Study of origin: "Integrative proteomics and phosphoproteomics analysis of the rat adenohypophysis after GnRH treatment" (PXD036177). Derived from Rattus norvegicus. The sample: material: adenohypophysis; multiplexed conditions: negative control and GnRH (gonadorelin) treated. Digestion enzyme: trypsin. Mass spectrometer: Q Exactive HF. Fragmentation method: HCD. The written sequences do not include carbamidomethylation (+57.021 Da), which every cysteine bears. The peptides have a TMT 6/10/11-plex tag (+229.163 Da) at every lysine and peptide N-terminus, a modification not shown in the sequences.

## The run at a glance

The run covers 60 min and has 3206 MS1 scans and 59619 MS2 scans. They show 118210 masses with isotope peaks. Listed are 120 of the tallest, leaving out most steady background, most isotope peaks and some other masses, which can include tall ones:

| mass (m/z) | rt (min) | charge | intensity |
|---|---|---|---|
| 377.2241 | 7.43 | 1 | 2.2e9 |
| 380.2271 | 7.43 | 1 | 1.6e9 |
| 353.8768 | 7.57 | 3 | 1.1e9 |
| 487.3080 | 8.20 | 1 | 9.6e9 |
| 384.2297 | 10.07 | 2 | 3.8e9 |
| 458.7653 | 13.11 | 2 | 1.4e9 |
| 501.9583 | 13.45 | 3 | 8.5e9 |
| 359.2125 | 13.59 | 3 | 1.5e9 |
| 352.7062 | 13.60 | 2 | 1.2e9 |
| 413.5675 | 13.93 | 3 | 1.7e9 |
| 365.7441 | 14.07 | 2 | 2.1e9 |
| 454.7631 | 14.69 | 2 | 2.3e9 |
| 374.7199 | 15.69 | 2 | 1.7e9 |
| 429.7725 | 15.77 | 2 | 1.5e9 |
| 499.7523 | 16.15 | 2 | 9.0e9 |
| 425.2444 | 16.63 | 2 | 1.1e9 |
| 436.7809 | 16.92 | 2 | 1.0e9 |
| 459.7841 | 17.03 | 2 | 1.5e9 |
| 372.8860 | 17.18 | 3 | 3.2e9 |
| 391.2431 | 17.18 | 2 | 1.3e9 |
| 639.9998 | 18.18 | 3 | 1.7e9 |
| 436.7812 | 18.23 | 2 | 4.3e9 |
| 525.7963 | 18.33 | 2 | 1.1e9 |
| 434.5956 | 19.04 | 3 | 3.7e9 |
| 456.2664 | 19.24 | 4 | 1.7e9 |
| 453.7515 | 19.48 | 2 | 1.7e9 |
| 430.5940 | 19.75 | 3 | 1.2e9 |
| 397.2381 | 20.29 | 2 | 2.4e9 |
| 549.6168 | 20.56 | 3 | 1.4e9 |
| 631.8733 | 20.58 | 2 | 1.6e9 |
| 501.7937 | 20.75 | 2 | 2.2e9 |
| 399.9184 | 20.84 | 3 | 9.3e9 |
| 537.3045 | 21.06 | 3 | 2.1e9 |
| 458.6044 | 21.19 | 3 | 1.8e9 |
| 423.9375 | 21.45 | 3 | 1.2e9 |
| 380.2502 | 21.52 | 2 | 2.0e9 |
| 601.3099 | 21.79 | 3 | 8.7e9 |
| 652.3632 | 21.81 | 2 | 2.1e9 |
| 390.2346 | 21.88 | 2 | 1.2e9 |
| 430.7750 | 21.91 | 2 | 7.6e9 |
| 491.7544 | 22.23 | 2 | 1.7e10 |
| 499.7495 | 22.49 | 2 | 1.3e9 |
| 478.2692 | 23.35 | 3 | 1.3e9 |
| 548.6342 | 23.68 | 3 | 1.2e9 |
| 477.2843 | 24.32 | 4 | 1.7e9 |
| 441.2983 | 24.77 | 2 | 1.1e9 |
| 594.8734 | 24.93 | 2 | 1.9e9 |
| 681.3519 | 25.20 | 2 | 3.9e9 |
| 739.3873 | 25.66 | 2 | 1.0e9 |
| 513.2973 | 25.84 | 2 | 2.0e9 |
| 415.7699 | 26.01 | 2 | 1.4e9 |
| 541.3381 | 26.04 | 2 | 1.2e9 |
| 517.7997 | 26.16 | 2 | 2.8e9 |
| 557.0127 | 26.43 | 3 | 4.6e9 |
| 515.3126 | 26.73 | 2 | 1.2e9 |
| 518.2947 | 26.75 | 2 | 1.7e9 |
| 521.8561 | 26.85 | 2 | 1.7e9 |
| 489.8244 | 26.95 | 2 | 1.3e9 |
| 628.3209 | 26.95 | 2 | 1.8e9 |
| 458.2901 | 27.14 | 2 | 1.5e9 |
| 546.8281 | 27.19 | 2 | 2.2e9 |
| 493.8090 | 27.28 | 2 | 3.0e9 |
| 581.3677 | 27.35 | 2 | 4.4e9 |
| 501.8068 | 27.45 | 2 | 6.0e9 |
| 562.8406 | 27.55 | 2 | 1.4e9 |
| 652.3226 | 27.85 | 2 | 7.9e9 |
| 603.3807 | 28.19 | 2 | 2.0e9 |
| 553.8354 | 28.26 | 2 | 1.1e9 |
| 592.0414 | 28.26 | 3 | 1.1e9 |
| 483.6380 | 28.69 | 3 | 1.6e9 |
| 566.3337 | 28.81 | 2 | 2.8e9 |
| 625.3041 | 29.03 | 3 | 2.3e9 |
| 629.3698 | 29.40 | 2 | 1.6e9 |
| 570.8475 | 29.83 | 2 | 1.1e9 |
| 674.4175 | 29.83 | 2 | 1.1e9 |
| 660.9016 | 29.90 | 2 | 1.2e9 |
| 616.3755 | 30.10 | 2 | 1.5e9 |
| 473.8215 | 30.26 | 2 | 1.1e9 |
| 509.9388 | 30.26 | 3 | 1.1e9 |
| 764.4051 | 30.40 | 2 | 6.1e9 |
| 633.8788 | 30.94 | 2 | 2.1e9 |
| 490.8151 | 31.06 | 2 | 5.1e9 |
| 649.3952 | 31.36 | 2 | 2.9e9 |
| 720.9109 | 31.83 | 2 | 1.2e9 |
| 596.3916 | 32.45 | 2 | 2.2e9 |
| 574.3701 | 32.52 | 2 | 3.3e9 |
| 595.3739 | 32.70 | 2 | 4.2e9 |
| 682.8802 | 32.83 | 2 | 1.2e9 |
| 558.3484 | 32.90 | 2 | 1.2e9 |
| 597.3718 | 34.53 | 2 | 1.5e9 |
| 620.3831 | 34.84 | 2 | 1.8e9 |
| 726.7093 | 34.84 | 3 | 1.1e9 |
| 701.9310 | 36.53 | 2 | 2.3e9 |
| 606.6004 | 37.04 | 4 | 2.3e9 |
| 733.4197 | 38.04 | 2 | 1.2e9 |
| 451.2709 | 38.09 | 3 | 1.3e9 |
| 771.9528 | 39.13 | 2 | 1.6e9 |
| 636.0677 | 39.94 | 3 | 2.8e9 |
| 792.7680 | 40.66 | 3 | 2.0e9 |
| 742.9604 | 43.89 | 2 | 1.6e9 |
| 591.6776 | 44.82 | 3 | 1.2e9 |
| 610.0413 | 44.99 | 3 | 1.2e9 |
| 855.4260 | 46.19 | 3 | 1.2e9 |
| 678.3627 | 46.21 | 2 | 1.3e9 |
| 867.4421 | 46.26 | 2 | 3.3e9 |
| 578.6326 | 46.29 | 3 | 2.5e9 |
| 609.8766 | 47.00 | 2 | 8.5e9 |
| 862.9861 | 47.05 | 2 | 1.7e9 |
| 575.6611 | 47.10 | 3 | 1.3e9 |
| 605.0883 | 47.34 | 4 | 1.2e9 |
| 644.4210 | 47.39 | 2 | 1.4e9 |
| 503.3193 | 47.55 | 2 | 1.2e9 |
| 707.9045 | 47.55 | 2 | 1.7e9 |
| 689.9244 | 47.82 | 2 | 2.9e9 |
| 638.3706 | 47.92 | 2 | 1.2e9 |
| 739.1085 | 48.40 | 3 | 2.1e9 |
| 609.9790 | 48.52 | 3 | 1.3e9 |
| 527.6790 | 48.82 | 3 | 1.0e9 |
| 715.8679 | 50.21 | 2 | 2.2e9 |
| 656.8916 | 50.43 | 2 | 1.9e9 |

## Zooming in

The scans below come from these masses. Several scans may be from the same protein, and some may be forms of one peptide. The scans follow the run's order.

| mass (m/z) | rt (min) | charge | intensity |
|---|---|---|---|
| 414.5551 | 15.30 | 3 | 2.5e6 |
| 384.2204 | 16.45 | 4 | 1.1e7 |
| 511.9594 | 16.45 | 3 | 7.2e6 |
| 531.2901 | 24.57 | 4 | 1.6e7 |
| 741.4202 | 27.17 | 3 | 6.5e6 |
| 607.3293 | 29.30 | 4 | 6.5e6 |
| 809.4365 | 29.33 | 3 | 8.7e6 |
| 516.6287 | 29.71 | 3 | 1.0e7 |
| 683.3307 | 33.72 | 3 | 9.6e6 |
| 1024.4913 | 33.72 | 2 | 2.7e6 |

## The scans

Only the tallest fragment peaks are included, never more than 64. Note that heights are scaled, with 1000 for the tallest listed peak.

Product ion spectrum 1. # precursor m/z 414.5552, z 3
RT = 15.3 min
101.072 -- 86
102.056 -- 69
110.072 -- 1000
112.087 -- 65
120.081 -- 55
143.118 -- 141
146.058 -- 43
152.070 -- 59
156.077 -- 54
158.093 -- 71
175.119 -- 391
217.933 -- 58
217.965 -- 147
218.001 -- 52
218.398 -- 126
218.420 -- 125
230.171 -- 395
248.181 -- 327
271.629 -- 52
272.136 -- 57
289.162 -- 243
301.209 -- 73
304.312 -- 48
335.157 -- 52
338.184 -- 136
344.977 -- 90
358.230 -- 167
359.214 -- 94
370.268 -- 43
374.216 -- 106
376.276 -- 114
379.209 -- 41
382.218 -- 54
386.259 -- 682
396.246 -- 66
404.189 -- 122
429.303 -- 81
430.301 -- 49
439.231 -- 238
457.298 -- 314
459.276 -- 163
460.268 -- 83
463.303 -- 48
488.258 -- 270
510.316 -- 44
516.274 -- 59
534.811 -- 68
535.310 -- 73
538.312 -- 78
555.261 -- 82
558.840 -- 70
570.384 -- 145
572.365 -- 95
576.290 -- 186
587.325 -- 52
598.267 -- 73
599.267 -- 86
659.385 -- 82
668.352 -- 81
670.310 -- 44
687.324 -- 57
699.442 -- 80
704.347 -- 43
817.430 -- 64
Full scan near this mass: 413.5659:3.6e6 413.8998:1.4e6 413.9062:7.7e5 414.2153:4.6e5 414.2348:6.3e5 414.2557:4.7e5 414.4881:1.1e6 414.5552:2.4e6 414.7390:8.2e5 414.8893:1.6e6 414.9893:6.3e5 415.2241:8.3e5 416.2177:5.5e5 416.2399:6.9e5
Likeliest peptide: no peptide assigned

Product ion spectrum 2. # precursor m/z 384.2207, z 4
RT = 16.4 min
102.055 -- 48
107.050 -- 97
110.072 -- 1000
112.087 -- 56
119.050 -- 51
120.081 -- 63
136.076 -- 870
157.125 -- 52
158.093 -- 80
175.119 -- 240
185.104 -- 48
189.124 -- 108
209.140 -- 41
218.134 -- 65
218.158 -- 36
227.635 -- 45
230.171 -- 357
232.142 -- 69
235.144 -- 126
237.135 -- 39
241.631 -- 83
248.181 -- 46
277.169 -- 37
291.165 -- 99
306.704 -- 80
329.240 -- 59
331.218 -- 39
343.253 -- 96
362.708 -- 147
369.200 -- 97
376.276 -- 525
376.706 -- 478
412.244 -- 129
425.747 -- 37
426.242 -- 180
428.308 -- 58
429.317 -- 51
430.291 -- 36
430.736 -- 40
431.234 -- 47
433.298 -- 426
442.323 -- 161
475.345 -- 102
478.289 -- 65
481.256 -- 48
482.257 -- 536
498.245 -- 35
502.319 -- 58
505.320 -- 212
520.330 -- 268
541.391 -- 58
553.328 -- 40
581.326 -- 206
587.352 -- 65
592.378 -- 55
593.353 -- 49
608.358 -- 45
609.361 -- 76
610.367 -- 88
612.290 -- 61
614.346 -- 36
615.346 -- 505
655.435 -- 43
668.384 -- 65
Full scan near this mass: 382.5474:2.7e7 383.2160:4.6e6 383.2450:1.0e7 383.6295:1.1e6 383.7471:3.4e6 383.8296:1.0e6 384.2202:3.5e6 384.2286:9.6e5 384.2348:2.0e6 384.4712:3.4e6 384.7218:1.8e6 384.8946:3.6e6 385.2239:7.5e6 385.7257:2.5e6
Likeliest peptide: TFHHVYSGK
Confidence: 99%
Could also be: -
From: Nucleolar RNA helicase 2 (Ddx21, Q3B8Q1)
What each peak is:
102.055 -- 48 [unknown]
107.050 -- 97 [unknown]
110.072 -- 1000 [imm(H)]
112.087 -- 56 [unknown]
119.050 -- 51 [unknown]
120.081 -- 63 [imm(F)]
136.076 -- 870 [imm(Y)]
157.125 -- 52 [unknown]
158.093 -- 80 [unknown]
175.119 -- 240 [unknown]
185.104 -- 48 [unknown]
189.124 -- 108 [unknown]
209.140 -- 41 [int. HV-CO]
218.134 -- 65 [unknown]
218.158 -- 36 [unknown]
227.635 -- 45 [unknown]
230.171 -- 357 [intact tag]
232.142 -- 69 [unknown]
235.144 -- 126 [unknown]
237.135 -- 39 [int. HV]
241.631 -- 83 [unknown]
248.181 -- 46 [unknown]
277.169 -- 37 [unknown]
291.165 -- 99 [unknown]
306.704 -- 80 [unknown]
329.240 -- 59 [unknown]
331.218 -- 39 [b1]
343.253 -- 96 [unknown]
362.708 -- 147 [unknown]
369.200 -- 97 [unknown]
376.276 -- 525 [y1]
376.706 -- 478 [b4(2+)]
412.244 -- 129 [unknown]
425.747 -- 37 [unknown]
426.242 -- 180 [b5(2+)]
428.308 -- 58 [unknown]
429.317 -- 51 [unknown]
430.291 -- 36 [unknown]
430.736 -- 40 [unknown]
431.234 -- 47 [unknown]
433.298 -- 426 [y2]
442.323 -- 161 [unknown]
475.345 -- 102 [unknown]
478.289 -- 65 [b2]
481.256 -- 48 [unknown]
482.257 -- 536 [unknown]
498.245 -- 35 [unknown]
502.319 -- 58 [y3-H2O]
505.320 -- 212 [unknown]
520.330 -- 268 [y3]
541.391 -- 58 [unknown]
553.328 -- 40 [unknown]
581.326 -- 206 [unknown]
587.352 -- 65 [a3]
592.378 -- 55 [unknown]
593.353 -- 49 [unknown]
608.358 -- 45 [unknown]
609.361 -- 76 [unknown]
610.367 -- 88 [unknown]
612.290 -- 61 [unknown]
614.346 -- 36 [unknown]
615.346 -- 505 [b3]
655.435 -- 43 [unknown]
668.384 -- 65 [unknown]

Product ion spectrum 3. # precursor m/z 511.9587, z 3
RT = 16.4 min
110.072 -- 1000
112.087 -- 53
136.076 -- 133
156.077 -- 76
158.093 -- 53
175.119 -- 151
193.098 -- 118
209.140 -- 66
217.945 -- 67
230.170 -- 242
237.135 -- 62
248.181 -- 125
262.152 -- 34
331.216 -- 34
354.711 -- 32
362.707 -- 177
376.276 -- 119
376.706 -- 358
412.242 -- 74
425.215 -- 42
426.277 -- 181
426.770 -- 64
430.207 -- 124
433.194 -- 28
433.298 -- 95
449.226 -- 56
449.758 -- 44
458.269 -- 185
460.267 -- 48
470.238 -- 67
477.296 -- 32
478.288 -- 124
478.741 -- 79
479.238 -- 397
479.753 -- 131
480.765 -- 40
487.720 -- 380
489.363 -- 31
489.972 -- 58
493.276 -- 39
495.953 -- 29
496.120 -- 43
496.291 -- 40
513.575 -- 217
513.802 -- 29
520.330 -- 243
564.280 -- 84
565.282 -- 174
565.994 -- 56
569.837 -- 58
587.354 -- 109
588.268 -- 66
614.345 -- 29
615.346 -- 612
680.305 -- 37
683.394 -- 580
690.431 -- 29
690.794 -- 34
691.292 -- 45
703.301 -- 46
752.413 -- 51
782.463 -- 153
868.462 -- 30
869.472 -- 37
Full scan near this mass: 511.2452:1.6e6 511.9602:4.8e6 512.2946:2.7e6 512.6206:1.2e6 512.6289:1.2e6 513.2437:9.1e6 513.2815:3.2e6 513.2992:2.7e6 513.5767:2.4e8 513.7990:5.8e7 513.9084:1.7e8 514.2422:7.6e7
The same neutral mass as scan 2, in a different charge state and at about the same time. Shared peaks include scan 2's b1, b2, b3, b4(2+), y1, y2 and y3.
Likeliest peptide: TFHHVYSGK
Confidence: 99%
Could also be: -
From: Nucleolar RNA helicase 2 (Ddx21, Q3B8Q1)
What each peak is:
110.072 -- 1000 [imm(H)]
112.087 -- 53 [unknown]
136.076 -- 133 [imm(Y)]
156.077 -- 76 [unknown]
158.093 -- 53 [unknown]
175.119 -- 151 [unknown]
193.098 -- 118 [unknown]
209.140 -- 66 [int. HV-CO]
217.945 -- 67 [unknown]
230.170 -- 242 [intact tag]
237.135 -- 62 [int. HV]
248.181 -- 125 [unknown]
262.152 -- 34 [unknown]
331.216 -- 34 [b1]
354.711 -- 32 [unknown]
362.707 -- 177 [unknown]
376.276 -- 119 [y1]
376.706 -- 358 [b4(2+)]
412.242 -- 74 [unknown]
425.215 -- 42 [unknown]
426.277 -- 181 [unknown]
426.770 -- 64 [unknown]
430.207 -- 124 [unknown]
433.194 -- 28 [unknown]
433.298 -- 95 [y2]
449.226 -- 56 [unknown]
449.758 -- 44 [unknown]
458.269 -- 185 [unknown]
460.267 -- 48 [y6(2+)]
470.238 -- 67 [unknown]
477.296 -- 32 [unknown]
478.288 -- 124 [b2]
478.741 -- 79 [unknown]
479.238 -- 397 [unknown]
479.753 -- 131 [unknown]
480.765 -- 40 [unknown]
487.720 -- 380 [unknown]
489.363 -- 31 [unknown]
489.972 -- 58 [unknown]
493.276 -- 39 [unknown]
495.953 -- 29 [unknown]
496.120 -- 43 [unknown]
496.291 -- 40 [unknown]
513.575 -- 217 [unknown]
513.802 -- 29 [unknown]
520.330 -- 243 [y3]
564.280 -- 84 [unknown]
565.282 -- 174 [unknown]
565.994 -- 56 [unknown]
569.837 -- 58 [unknown]
587.354 -- 109 [a3]
588.268 -- 66 [unknown]
614.345 -- 29 [unknown]
615.346 -- 612 [b3]
680.305 -- 37 [unknown]
683.394 -- 580 [y4]
690.431 -- 29 [unknown]
690.794 -- 34 [unknown]
691.292 -- 45 [unknown]
703.301 -- 46 [unknown]
752.413 -- 51 [b4]
782.463 -- 153 [y5]
868.462 -- 30 [unknown]
869.472 -- 37 [unknown]

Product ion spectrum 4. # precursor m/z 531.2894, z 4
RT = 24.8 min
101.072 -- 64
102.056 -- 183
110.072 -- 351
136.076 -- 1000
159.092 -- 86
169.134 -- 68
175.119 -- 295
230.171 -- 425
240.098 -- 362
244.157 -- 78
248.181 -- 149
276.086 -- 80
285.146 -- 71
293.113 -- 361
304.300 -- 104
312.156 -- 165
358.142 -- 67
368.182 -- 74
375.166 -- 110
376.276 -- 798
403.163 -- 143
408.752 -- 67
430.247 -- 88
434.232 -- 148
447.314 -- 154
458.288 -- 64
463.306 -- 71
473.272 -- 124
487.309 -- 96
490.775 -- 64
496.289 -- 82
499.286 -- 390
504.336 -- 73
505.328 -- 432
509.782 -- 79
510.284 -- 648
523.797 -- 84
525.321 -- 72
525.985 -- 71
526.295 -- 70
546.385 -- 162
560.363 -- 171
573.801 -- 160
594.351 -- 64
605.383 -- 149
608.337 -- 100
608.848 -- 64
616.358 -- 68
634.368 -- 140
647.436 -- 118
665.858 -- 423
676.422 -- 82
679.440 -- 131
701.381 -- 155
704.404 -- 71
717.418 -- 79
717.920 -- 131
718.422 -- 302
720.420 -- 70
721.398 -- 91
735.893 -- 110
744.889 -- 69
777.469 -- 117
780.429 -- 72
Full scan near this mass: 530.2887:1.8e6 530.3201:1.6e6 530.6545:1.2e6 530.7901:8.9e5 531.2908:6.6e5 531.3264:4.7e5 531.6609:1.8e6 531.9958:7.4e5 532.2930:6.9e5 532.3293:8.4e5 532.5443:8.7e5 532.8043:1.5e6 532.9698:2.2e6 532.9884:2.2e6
Likeliest peptide: MDGEKPVDASEEK
Confidence: 99%
Could also be: -
From: threonine--tRNA ligase (Tars1, A0A0G2K9V6)
What each peak is:
101.072 -- 64 [unknown]
102.056 -- 183 [imm(E)]
110.072 -- 351 [unknown]
136.076 -- 1000 [unknown]
159.092 -- 86 [unknown]
169.134 -- 68 [unknown]
175.119 -- 295 [unknown]
230.171 -- 425 [intact tag]
240.098 -- 362 [unknown]
244.157 -- 78 [y2-H2O(2+)]
248.181 -- 149 [unknown]
276.086 -- 80 [unknown]
285.146 -- 71 [unknown]
293.113 -- 361 [unknown]
304.300 -- 104 [unknown]
312.156 -- 165 [int. PVD]
358.142 -- 67 [unknown]
368.182 -- 74 [unknown]
375.166 -- 110 [unknown]
376.276 -- 798 [y1]
403.163 -- 143 [unknown]
408.752 -- 67 [unknown]
430.247 -- 88 [unknown]
434.232 -- 148 [unknown]
447.314 -- 154 [unknown]
458.288 -- 64 [unknown]
463.306 -- 71 [unknown]
473.272 -- 124 [unknown]
487.309 -- 96 [y2-H2O]
490.775 -- 64 [unknown]
496.289 -- 82 [unknown]
499.286 -- 390 [unknown]
504.336 -- 73 [unknown]
505.328 -- 432 [y2]
509.782 -- 79 [unknown]
510.284 -- 648 [b5(2+)]
523.797 -- 84 [unknown]
525.321 -- 72 [unknown]
525.985 -- 71 [unknown]
526.295 -- 70 [unknown]
546.385 -- 162 [unknown]
560.363 -- 171 [unknown]
573.801 -- 160 [unknown]
594.351 -- 64 [unknown]
605.383 -- 149 [unknown]
608.337 -- 100 [b7(2+)]
608.848 -- 64 [unknown]
616.358 -- 68 [y3-H2O]
634.368 -- 140 [y3]
647.436 -- 118 [unknown]
665.858 -- 423 [b8(2+)]
676.422 -- 82 [unknown]
679.440 -- 131 [unknown]
701.381 -- 155 [b9(2+)]
704.404 -- 71 [unknown]
717.418 -- 79 [unknown]
717.920 -- 131 [unknown]
718.422 -- 302 [unknown]
720.420 -- 70 [unknown]
721.398 -- 91 [y4]
735.893 -- 110 [b10-H2O(2+)]
744.889 -- 69 [b10(2+)]
777.469 -- 117 [unknown]
780.429 -- 72 [unknown]

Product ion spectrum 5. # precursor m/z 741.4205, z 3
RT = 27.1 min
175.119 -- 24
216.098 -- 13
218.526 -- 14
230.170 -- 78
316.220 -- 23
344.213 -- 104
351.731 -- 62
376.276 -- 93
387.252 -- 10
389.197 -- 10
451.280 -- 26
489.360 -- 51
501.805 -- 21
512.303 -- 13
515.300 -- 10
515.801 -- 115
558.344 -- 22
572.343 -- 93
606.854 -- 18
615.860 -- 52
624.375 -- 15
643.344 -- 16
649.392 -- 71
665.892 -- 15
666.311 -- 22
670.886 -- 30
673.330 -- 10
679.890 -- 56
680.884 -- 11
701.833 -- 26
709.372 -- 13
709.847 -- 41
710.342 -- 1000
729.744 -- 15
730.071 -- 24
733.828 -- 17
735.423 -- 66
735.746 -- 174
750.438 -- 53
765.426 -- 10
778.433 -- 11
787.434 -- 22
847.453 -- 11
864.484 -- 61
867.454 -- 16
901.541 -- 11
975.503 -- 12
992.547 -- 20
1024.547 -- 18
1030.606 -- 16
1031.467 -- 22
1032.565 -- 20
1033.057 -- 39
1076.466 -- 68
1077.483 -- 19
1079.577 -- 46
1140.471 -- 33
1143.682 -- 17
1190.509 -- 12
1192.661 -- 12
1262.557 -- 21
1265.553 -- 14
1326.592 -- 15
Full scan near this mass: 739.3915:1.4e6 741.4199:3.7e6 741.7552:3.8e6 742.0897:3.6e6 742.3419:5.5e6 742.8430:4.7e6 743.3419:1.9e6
Likeliest peptide: KDAQELSQNTCIK
Confidence: 99%
Could also be: -
From: Nucleolar RNA helicase 2 (Ddx21, Q3B8Q1)
What each peak is:
175.119 -- 24 [unknown]
216.098 -- 13 [unknown]
218.526 -- 14 [unknown]
230.170 -- 78 [intact tag]
316.220 -- 23 [unknown]
344.213 -- 104 [unknown]
351.731 -- 62 [b2(2+)]
376.276 -- 93 [y1]
387.252 -- 10 [b3(2+)]
389.197 -- 10 [unknown]
451.280 -- 26 [b4(2+)]
489.360 -- 51 [y2]
501.805 -- 21 [unknown]
512.303 -- 13 [unknown]
515.300 -- 10 [unknown]
515.801 -- 115 [b5(2+)]
558.344 -- 22 [unknown]
572.343 -- 93 [b6(2+)]
606.854 -- 18 [b7-H2O(2+)]
615.860 -- 52 [b7(2+)]
624.375 -- 15 [unknown]
643.344 -- 16 [unknown]
649.392 -- 71 [y3]
665.892 -- 15 [unknown]
666.311 -- 22 [unknown]
670.886 -- 30 [b8-H2O(2+)]
673.330 -- 10 [unknown]
679.890 -- 56 [b8(2+)]
680.884 -- 11 [unknown]
701.833 -- 26 [unknown]
709.372 -- 13 [unknown]
709.847 -- 41 [unknown]
710.342 -- 1000 [unknown]
729.744 -- 15 [unknown]
730.071 -- 24 [unknown]
733.828 -- 17 [unknown]
735.423 -- 66 [prec-H2O(3+)]
735.746 -- 174 [prec-NH3(3+)]
750.438 -- 53 [y4]
765.426 -- 10 [unknown]
778.433 -- 11 [b10-H2O(2+)]
787.434 -- 22 [b10(2+)]
847.453 -- 11 [y5-NH3]
864.484 -- 61 [y5]
867.454 -- 16 [b11(2+)]
901.541 -- 11 [b4]
975.503 -- 12 [y6-NH3]
992.547 -- 20 [y6]
1024.547 -- 18 [unknown]
1030.606 -- 16 [b5]
1031.467 -- 22 [unknown]
1032.565 -- 20 [unknown]
1033.057 -- 39 [unknown]
1076.466 -- 68 [unknown]
1077.483 -- 19 [unknown]
1079.577 -- 46 [y7]
1140.471 -- 33 [unknown]
1143.682 -- 17 [b6]
1190.509 -- 12 [unknown]
1192.661 -- 12 [y8]
1262.557 -- 21 [unknown]
1265.553 -- 14 [unknown]
1326.592 -- 15 [unknown]

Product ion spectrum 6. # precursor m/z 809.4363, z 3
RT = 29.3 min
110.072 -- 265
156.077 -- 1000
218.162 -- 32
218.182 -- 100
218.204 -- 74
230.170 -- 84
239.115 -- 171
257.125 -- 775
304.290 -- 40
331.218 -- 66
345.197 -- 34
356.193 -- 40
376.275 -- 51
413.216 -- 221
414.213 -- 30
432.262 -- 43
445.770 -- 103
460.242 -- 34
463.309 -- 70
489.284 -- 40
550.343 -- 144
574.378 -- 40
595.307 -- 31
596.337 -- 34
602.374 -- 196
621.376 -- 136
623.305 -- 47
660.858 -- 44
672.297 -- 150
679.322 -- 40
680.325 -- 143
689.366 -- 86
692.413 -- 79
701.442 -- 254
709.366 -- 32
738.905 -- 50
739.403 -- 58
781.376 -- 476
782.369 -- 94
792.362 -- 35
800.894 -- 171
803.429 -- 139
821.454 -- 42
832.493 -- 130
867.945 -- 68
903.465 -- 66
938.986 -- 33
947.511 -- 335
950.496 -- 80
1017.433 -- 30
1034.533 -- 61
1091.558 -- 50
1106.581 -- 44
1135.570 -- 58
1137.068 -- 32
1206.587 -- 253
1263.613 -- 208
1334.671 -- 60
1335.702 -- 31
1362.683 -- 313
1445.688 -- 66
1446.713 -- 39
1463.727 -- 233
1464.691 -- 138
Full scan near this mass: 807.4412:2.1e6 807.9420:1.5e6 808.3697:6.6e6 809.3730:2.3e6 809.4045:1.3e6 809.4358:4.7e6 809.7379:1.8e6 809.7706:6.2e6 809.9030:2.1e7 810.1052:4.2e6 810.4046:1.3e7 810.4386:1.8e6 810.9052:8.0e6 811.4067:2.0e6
Likeliest peptide: SKTDEATEGVEEAASSK
Confidence: 99%
Could also be: -
From: Nucleolar RNA helicase 2 (Ddx21, Q3B8Q1)
What each peak is:
110.072 -- 265 [unknown]
156.077 -- 1000 [unknown]
218.162 -- 32 [unknown]
218.182 -- 100 [unknown]
218.204 -- 74 [unknown]
230.170 -- 84 [intact tag]
239.115 -- 171 [unknown]
257.125 -- 775 [unknown]
304.290 -- 40 [unknown]
331.218 -- 66 [unknown]
345.197 -- 34 [unknown]
356.193 -- 40 [unknown]
376.275 -- 51 [y1]
413.216 -- 221 [unknown]
414.213 -- 30 [unknown]
432.262 -- 43 [unknown]
445.770 -- 103 [b4(2+)]
460.242 -- 34 [unknown]
463.309 -- 70 [y2]
489.284 -- 40 [unknown]
550.343 -- 144 [y3]
574.378 -- 40 [unknown]
595.307 -- 31 [unknown]
596.337 -- 34 [b7(2+)]
602.374 -- 196 [unknown]
621.376 -- 136 [y4]
623.305 -- 47 [unknown]
660.858 -- 44 [b8(2+)]
672.297 -- 150 [unknown]
679.322 -- 40 [unknown]
680.325 -- 143 [unknown]
689.366 -- 86 [b9(2+)]
692.413 -- 79 [y5]
701.442 -- 254 [unknown]
709.366 -- 32 [unknown]
738.905 -- 50 [b10(2+)]
739.403 -- 58 [b10(2+) M+1]
781.376 -- 476 [unknown]
782.369 -- 94 [unknown]
792.362 -- 35 [unknown]
800.894 -- 171 [unknown]
803.429 -- 139 [b11(2+)]
821.454 -- 42 [y6]
832.493 -- 130 [unknown]
867.945 -- 68 [b12(2+)]
903.465 -- 66 [b13(2+)]
938.986 -- 33 [b14(2+)]
947.511 -- 335 [unknown]
950.496 -- 80 [y7]
1017.433 -- 30 [unknown]
1034.533 -- 61 [unknown]
1091.558 -- 50 [unknown]
1106.581 -- 44 [y9]
1135.570 -- 58 [unknown]
1137.068 -- 32 [unknown]
1206.587 -- 253 [unknown]
1263.613 -- 208 [unknown]
1334.671 -- 60 [unknown]
1335.702 -- 31 [unknown]
1362.683 -- 313 [unknown]
1445.688 -- 66 [unknown]
1446.713 -- 39 [unknown]
1463.727 -- 233 [unknown]
1464.691 -- 138 [unknown]

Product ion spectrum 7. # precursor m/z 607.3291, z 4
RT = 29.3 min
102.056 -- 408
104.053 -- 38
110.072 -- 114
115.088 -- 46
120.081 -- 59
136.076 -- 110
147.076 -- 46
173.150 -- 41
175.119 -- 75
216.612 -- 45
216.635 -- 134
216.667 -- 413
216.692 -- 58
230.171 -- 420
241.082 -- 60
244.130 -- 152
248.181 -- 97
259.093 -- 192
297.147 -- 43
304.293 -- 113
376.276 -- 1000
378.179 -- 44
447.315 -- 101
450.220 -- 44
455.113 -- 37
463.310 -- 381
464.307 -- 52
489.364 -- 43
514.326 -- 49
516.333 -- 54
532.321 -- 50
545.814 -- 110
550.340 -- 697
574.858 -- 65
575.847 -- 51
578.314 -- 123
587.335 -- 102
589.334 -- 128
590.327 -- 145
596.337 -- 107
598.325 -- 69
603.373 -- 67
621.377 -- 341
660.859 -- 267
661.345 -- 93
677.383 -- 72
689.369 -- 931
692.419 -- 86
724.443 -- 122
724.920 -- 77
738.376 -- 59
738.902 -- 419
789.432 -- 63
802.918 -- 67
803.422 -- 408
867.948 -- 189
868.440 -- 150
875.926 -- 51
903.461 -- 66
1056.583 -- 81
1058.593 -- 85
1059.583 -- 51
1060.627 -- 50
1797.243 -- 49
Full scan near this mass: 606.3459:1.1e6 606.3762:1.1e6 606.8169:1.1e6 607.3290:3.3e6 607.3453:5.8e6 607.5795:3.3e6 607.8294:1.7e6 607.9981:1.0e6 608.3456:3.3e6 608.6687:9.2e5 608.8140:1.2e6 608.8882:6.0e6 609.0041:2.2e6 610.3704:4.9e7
The same neutral mass as scan 6, at another charge and at about the same time. Shared peaks include that scan's b11(2+), b12(2+), b13(2+), y1, y2, y3, y4 and y5.
Likeliest peptide: SKTDEATEGVEEAASSK
Confidence: 99%
Could also be: -
From: Nucleolar RNA helicase 2 (Ddx21, Q3B8Q1)
What each peak is:
102.056 -- 408 [imm(E)]
104.053 -- 38 [unknown]
110.072 -- 114 [unknown]
115.088 -- 46 [unknown]
120.081 -- 59 [unknown]
136.076 -- 110 [unknown]
147.076 -- 46 [unknown]
173.150 -- 41 [unknown]
175.119 -- 75 [unknown]
216.612 -- 45 [unknown]
216.635 -- 134 [unknown]
216.667 -- 413 [unknown]
216.692 -- 58 [unknown]
230.171 -- 420 [intact tag]
241.082 -- 60 [int. EE-H2O]
244.130 -- 152 [unknown]
248.181 -- 97 [unknown]
259.093 -- 192 [int. EE]
297.147 -- 43 [unknown]
304.293 -- 113 [unknown]
376.276 -- 1000 [y1]
378.179 -- 44 [unknown]
447.315 -- 101 [unknown]
450.220 -- 44 [unknown]
455.113 -- 37 [unknown]
463.310 -- 381 [y2]
464.307 -- 52 [unknown]
489.364 -- 43 [unknown]
514.326 -- 49 [unknown]
516.333 -- 54 [unknown]
532.321 -- 50 [unknown]
545.814 -- 110 [b6(2+)]
550.340 -- 697 [y3]
574.858 -- 65 [unknown]
575.847 -- 51 [unknown]
578.314 -- 123 [unknown]
587.335 -- 102 [b7-H2O(2+)]
589.334 -- 128 [unknown]
590.327 -- 145 [unknown]
596.337 -- 107 [b7(2+)]
598.325 -- 69 [unknown]
603.373 -- 67 [y4-H2O]
621.377 -- 341 [y4]
660.859 -- 267 [b8(2+)]
661.345 -- 93 [unknown]
677.383 -- 72 [unknown]
689.369 -- 931 [b9(2+)]
692.419 -- 86 [y5]
724.443 -- 122 [unknown]
724.920 -- 77 [unknown]
738.376 -- 59 [unknown]
738.902 -- 419 [b10(2+)]
789.432 -- 63 [unknown]
802.918 -- 67 [unknown]
803.422 -- 408 [b11(2+)]
867.948 -- 189 [b12(2+)]
868.440 -- 150 [unknown]
875.926 -- 51 [unknown]
903.461 -- 66 [b13(2+)]
1056.583 -- 81 [unknown]
1058.593 -- 85 [unknown]
1059.583 -- 51 [unknown]
1060.627 -- 50 [unknown]
1797.243 -- 49 [unknown]

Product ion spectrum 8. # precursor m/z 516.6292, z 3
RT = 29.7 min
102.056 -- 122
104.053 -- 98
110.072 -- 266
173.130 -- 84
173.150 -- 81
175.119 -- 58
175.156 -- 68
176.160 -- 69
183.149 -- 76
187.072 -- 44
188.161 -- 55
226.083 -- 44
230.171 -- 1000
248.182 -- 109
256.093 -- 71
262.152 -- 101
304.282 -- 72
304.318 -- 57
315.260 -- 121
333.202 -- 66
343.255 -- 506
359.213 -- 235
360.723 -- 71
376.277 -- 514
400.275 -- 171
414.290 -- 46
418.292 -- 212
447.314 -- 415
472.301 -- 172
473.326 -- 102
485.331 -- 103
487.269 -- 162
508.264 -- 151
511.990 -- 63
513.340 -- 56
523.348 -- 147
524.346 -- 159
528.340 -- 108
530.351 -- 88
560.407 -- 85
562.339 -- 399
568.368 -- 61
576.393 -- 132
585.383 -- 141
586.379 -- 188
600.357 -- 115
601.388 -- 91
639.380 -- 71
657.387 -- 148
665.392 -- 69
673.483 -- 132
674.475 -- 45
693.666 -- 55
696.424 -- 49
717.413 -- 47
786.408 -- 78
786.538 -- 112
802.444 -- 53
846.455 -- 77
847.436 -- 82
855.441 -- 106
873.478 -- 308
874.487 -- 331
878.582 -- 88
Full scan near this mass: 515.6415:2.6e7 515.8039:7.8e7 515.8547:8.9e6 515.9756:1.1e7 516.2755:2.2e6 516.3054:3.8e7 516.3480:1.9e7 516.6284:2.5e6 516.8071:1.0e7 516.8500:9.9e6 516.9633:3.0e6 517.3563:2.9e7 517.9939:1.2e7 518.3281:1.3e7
Likeliest peptide: EQLGESIDAK
Confidence: 99%
Could also be: -
From: Nucleolar RNA helicase 2 (Ddx21, Q3B8Q1)
What each peak is:
102.056 -- 122 [imm(E)]
104.053 -- 98 [unknown]
110.072 -- 266 [unknown]
173.130 -- 84 [unknown]
173.150 -- 81 [unknown]
175.119 -- 58 [unknown]
175.156 -- 68 [unknown]
176.160 -- 69 [unknown]
183.149 -- 76 [unknown]
187.072 -- 44 [unknown]
188.161 -- 55 [unknown]
226.083 -- 44 [unknown]
230.171 -- 1000 [intact tag]
248.182 -- 109 [unknown]
256.093 -- 71 [unknown]
262.152 -- 101 [unknown]
304.282 -- 72 [unknown]
304.318 -- 57 [unknown]
315.260 -- 121 [unknown]
333.202 -- 66 [unknown]
343.255 -- 506 [unknown]
359.213 -- 235 [b1]
360.723 -- 71 [unknown]
376.277 -- 514 [y1]
400.275 -- 171 [unknown]
414.290 -- 46 [unknown]
418.292 -- 212 [unknown]
447.314 -- 415 [y2]
472.301 -- 172 [unknown]
473.326 -- 102 [unknown]
485.331 -- 103 [unknown]
487.269 -- 162 [b2]
508.264 -- 151 [unknown]
511.990 -- 63 [unknown]
513.340 -- 56 [unknown]
523.348 -- 147 [unknown]
524.346 -- 159 [unknown]
528.340 -- 108 [unknown]
530.351 -- 88 [unknown]
560.407 -- 85 [unknown]
562.339 -- 399 [y3]
568.368 -- 61 [unknown]
576.393 -- 132 [unknown]
585.383 -- 141 [unknown]
586.379 -- 188 [unknown]
600.357 -- 115 [b3]
601.388 -- 91 [unknown]
639.380 -- 71 [unknown]
657.387 -- 148 [b4]
665.392 -- 69 [unknown]
673.483 -- 132 [unknown]
674.475 -- 45 [unknown]
693.666 -- 55 [unknown]
696.424 -- 49 [unknown]
717.413 -- 47 [unknown]
786.408 -- 78 [b5]
786.538 -- 112 [unknown]
802.444 -- 53 [unknown]
846.455 -- 77 [unknown]
847.436 -- 82 [unknown]
855.441 -- 106 [b6-H2O]
873.478 -- 308 [y6-H2O]
874.487 -- 331 [y6-NH3]
878.582 -- 88 [unknown]

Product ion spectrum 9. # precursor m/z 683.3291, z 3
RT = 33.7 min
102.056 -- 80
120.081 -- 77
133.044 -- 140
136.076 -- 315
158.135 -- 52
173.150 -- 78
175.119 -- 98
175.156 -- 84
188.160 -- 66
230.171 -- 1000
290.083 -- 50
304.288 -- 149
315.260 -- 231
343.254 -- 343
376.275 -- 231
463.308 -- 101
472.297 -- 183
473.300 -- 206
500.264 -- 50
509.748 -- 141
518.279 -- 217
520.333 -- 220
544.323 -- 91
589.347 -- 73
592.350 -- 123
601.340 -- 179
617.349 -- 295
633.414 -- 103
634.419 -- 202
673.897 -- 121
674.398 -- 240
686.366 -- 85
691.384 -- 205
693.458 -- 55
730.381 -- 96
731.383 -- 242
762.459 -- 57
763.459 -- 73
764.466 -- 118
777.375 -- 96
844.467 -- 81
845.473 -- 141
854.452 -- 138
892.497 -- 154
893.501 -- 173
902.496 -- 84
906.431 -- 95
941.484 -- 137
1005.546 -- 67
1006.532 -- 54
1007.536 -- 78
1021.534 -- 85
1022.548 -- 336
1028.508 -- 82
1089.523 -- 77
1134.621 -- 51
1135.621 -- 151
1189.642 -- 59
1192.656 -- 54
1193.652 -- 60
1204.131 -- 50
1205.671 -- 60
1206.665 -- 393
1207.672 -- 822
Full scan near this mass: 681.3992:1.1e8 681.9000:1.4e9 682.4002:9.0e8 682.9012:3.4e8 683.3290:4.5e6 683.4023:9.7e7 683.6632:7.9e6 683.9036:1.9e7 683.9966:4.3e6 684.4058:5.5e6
Likeliest peptide: NSSVCENSSYFQQLR
Confidence: 99%
Could also be: -
From: 7-methylguanosine phosphate-specific 5'-nucleotidase (Nt5c3b, Q6AYP7)
What each peak is:
102.056 -- 80 [imm(E)]
120.081 -- 77 [imm(F)]
133.044 -- 140 [imm(C(cam))]
136.076 -- 315 [imm(Y)]
158.135 -- 52 [unknown]
173.150 -- 78 [unknown]
175.119 -- 98 [y1]
175.156 -- 84 [unknown]
188.160 -- 66 [unknown]
230.171 -- 1000 [intact tag]
290.083 -- 50 [unknown]
304.288 -- 149 [unknown]
315.260 -- 231 [unknown]
343.254 -- 343 [unknown]
376.275 -- 231 [unknown]
463.308 -- 101 [unknown]
472.297 -- 183 [unknown]
473.300 -- 206 [unknown]
500.264 -- 50 [b3-H2O]
509.748 -- 141 [unknown]
518.279 -- 217 [b3]
520.333 -- 220 [unknown]
544.323 -- 91 [y4]
589.347 -- 73 [a4]
592.350 -- 123 [unknown]
601.340 -- 179 [unknown]
617.349 -- 295 [b4]
633.414 -- 103 [unknown]
634.419 -- 202 [unknown]
673.897 -- 121 [unknown]
674.398 -- 240 [unknown]
686.366 -- 85 [unknown]
691.384 -- 205 [y5]
693.458 -- 55 [unknown]
730.381 -- 96 [unknown]
731.383 -- 242 [unknown]
762.459 -- 57 [unknown]
763.459 -- 73 [unknown]
764.466 -- 118 [unknown]
777.375 -- 96 [b5]
844.467 -- 81 [unknown]
845.473 -- 141 [unknown]
854.452 -- 138 [y6]
892.497 -- 154 [unknown]
893.501 -- 173 [unknown]
902.496 -- 84 [unknown]
906.431 -- 95 [b6]
941.484 -- 137 [y7]
1005.546 -- 67 [unknown]
1006.532 -- 54 [unknown]
1007.536 -- 78 [unknown]
1021.534 -- 85 [unknown]
1022.548 -- 336 [unknown]
1028.508 -- 82 [y8]
1089.523 -- 77 [unknown]
1134.621 -- 51 [unknown]
1135.621 -- 151 [unknown]
1189.642 -- 59 [unknown]
1192.656 -- 54 [unknown]
1193.652 -- 60 [unknown]
1204.131 -- 50 [unknown]
1205.671 -- 60 [unknown]
1206.665 -- 393 [unknown]
1207.672 -- 822 [unknown]

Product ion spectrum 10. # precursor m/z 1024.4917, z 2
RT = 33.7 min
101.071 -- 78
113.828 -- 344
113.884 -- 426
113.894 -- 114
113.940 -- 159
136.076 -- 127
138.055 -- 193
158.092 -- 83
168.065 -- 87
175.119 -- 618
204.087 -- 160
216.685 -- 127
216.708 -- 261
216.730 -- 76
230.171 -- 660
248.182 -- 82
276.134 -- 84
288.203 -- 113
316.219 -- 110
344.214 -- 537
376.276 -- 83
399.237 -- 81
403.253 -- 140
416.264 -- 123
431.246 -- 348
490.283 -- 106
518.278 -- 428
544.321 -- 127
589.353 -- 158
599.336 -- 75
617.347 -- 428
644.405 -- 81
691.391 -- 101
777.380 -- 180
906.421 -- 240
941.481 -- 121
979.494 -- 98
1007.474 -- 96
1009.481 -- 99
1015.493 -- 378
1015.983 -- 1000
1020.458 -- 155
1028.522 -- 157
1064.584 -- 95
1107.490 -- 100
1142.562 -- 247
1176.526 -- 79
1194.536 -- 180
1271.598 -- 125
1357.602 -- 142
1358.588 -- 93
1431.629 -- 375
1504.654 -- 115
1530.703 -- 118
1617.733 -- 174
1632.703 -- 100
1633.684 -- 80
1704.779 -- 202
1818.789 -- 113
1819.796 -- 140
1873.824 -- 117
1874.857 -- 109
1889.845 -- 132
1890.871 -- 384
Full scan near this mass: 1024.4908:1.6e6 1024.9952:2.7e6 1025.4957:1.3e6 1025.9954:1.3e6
Same neutral mass as scan 9, at another charge and at about the same time. Recurring here: scan 9's b4, b5, b6, y1, y4, y5, y7 and y8.
Likeliest peptide: NSSVCENSSYFQQLR
Confidence: 99%
Could also be: -
From: 7-methylguanosine phosphate-specific 5'-nucleotidase (Nt5c3b, Q6AYP7)
What each peak is:
101.071 -- 78 [imm(Q)]
113.828 -- 344 [unknown]
113.884 -- 426 [unknown]
113.894 -- 114 [unknown]
113.940 -- 159 [unknown]
136.076 -- 127 [imm(Y)]
138.055 -- 193 [unknown]
158.092 -- 83 [y1-NH3]
168.065 -- 87 [unknown]
175.119 -- 618 [y1]
204.087 -- 160 [unknown]
216.685 -- 127 [unknown]
216.708 -- 261 [unknown]
216.730 -- 76 [unknown]
230.171 -- 660 [intact tag]
248.182 -- 82 [unknown]
276.134 -- 84 [int. FQ]
288.203 -- 113 [y2]
316.219 -- 110 [a1]
344.214 -- 537 [b1]
376.276 -- 83 [unknown]
399.237 -- 81 [y3-NH3]
403.253 -- 140 [a2]
416.264 -- 123 [y3]
431.246 -- 348 [b2]
490.283 -- 106 [a3]
518.278 -- 428 [b3]
544.321 -- 127 [y4]
589.353 -- 158 [a4]
599.336 -- 75 [b4-H2O]
617.347 -- 428 [b4]
644.405 -- 81 [unknown]
691.391 -- 101 [y5]
777.380 -- 180 [b5]
906.421 -- 240 [b6]
941.481 -- 121 [y7]
979.494 -- 98 [unknown]
1007.474 -- 96 [unknown]
1009.481 -- 99 [unknown]
1015.493 -- 378 [prec-H2O(2+)]
1015.983 -- 1000 [prec-NH3(2+)]
1020.458 -- 155 [b7]
1028.522 -- 157 [y8]
1064.584 -- 95 [unknown]
1107.490 -- 100 [b8]
1142.562 -- 247 [y9]
1176.526 -- 79 [b9-H2O]
1194.536 -- 180 [b9]
1271.598 -- 125 [y10]
1357.602 -- 142 [b10]
1358.588 -- 93 [unknown]
1431.629 -- 375 [y11]
1504.654 -- 115 [b11]
1530.703 -- 118 [y12]
1617.733 -- 174 [y13]
1632.703 -- 100 [b12]
1633.684 -- 80 [unknown]
1704.779 -- 202 [y14]
1818.789 -- 113 [unknown]
1819.796 -- 140 [unknown]
1873.824 -- 117 [b14]
1874.857 -- 109 [unknown]
1889.845 -- 132 [unknown]
1890.871 -- 384 [unknown]

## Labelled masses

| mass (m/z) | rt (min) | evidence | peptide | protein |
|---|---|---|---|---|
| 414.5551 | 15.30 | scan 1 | unlabelled | - |
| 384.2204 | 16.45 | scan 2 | TFHHVYSGK | Ddx21 |
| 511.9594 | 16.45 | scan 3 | TFHHVYSGK | Ddx21 |
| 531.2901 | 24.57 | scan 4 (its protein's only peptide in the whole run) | MDGEKPVDASEEK | Tars1 (rests on one peptide) |
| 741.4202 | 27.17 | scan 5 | KDAQELSQNTCIK | Ddx21 |
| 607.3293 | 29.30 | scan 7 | SKTDEATEGVEEAASSK | Ddx21 |
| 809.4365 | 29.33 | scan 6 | SKTDEATEGVEEAASSK | Ddx21 |
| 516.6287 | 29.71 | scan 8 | EQLGESIDAK | Ddx21 |
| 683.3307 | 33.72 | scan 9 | NSSVCENSSYFQQLR | Nt5c3b |
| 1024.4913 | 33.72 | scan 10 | NSSVCENSSYFQQLR | Nt5c3b |

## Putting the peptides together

- Scans 2, 3, 5, 6, 7 and 8: 4 peptides of Nucleolar RNA helicase 2 (Ddx21, Q3B8Q1). These scans cover residues 38-54, 212-220, 445-457 and 655-664 of its 782 residues.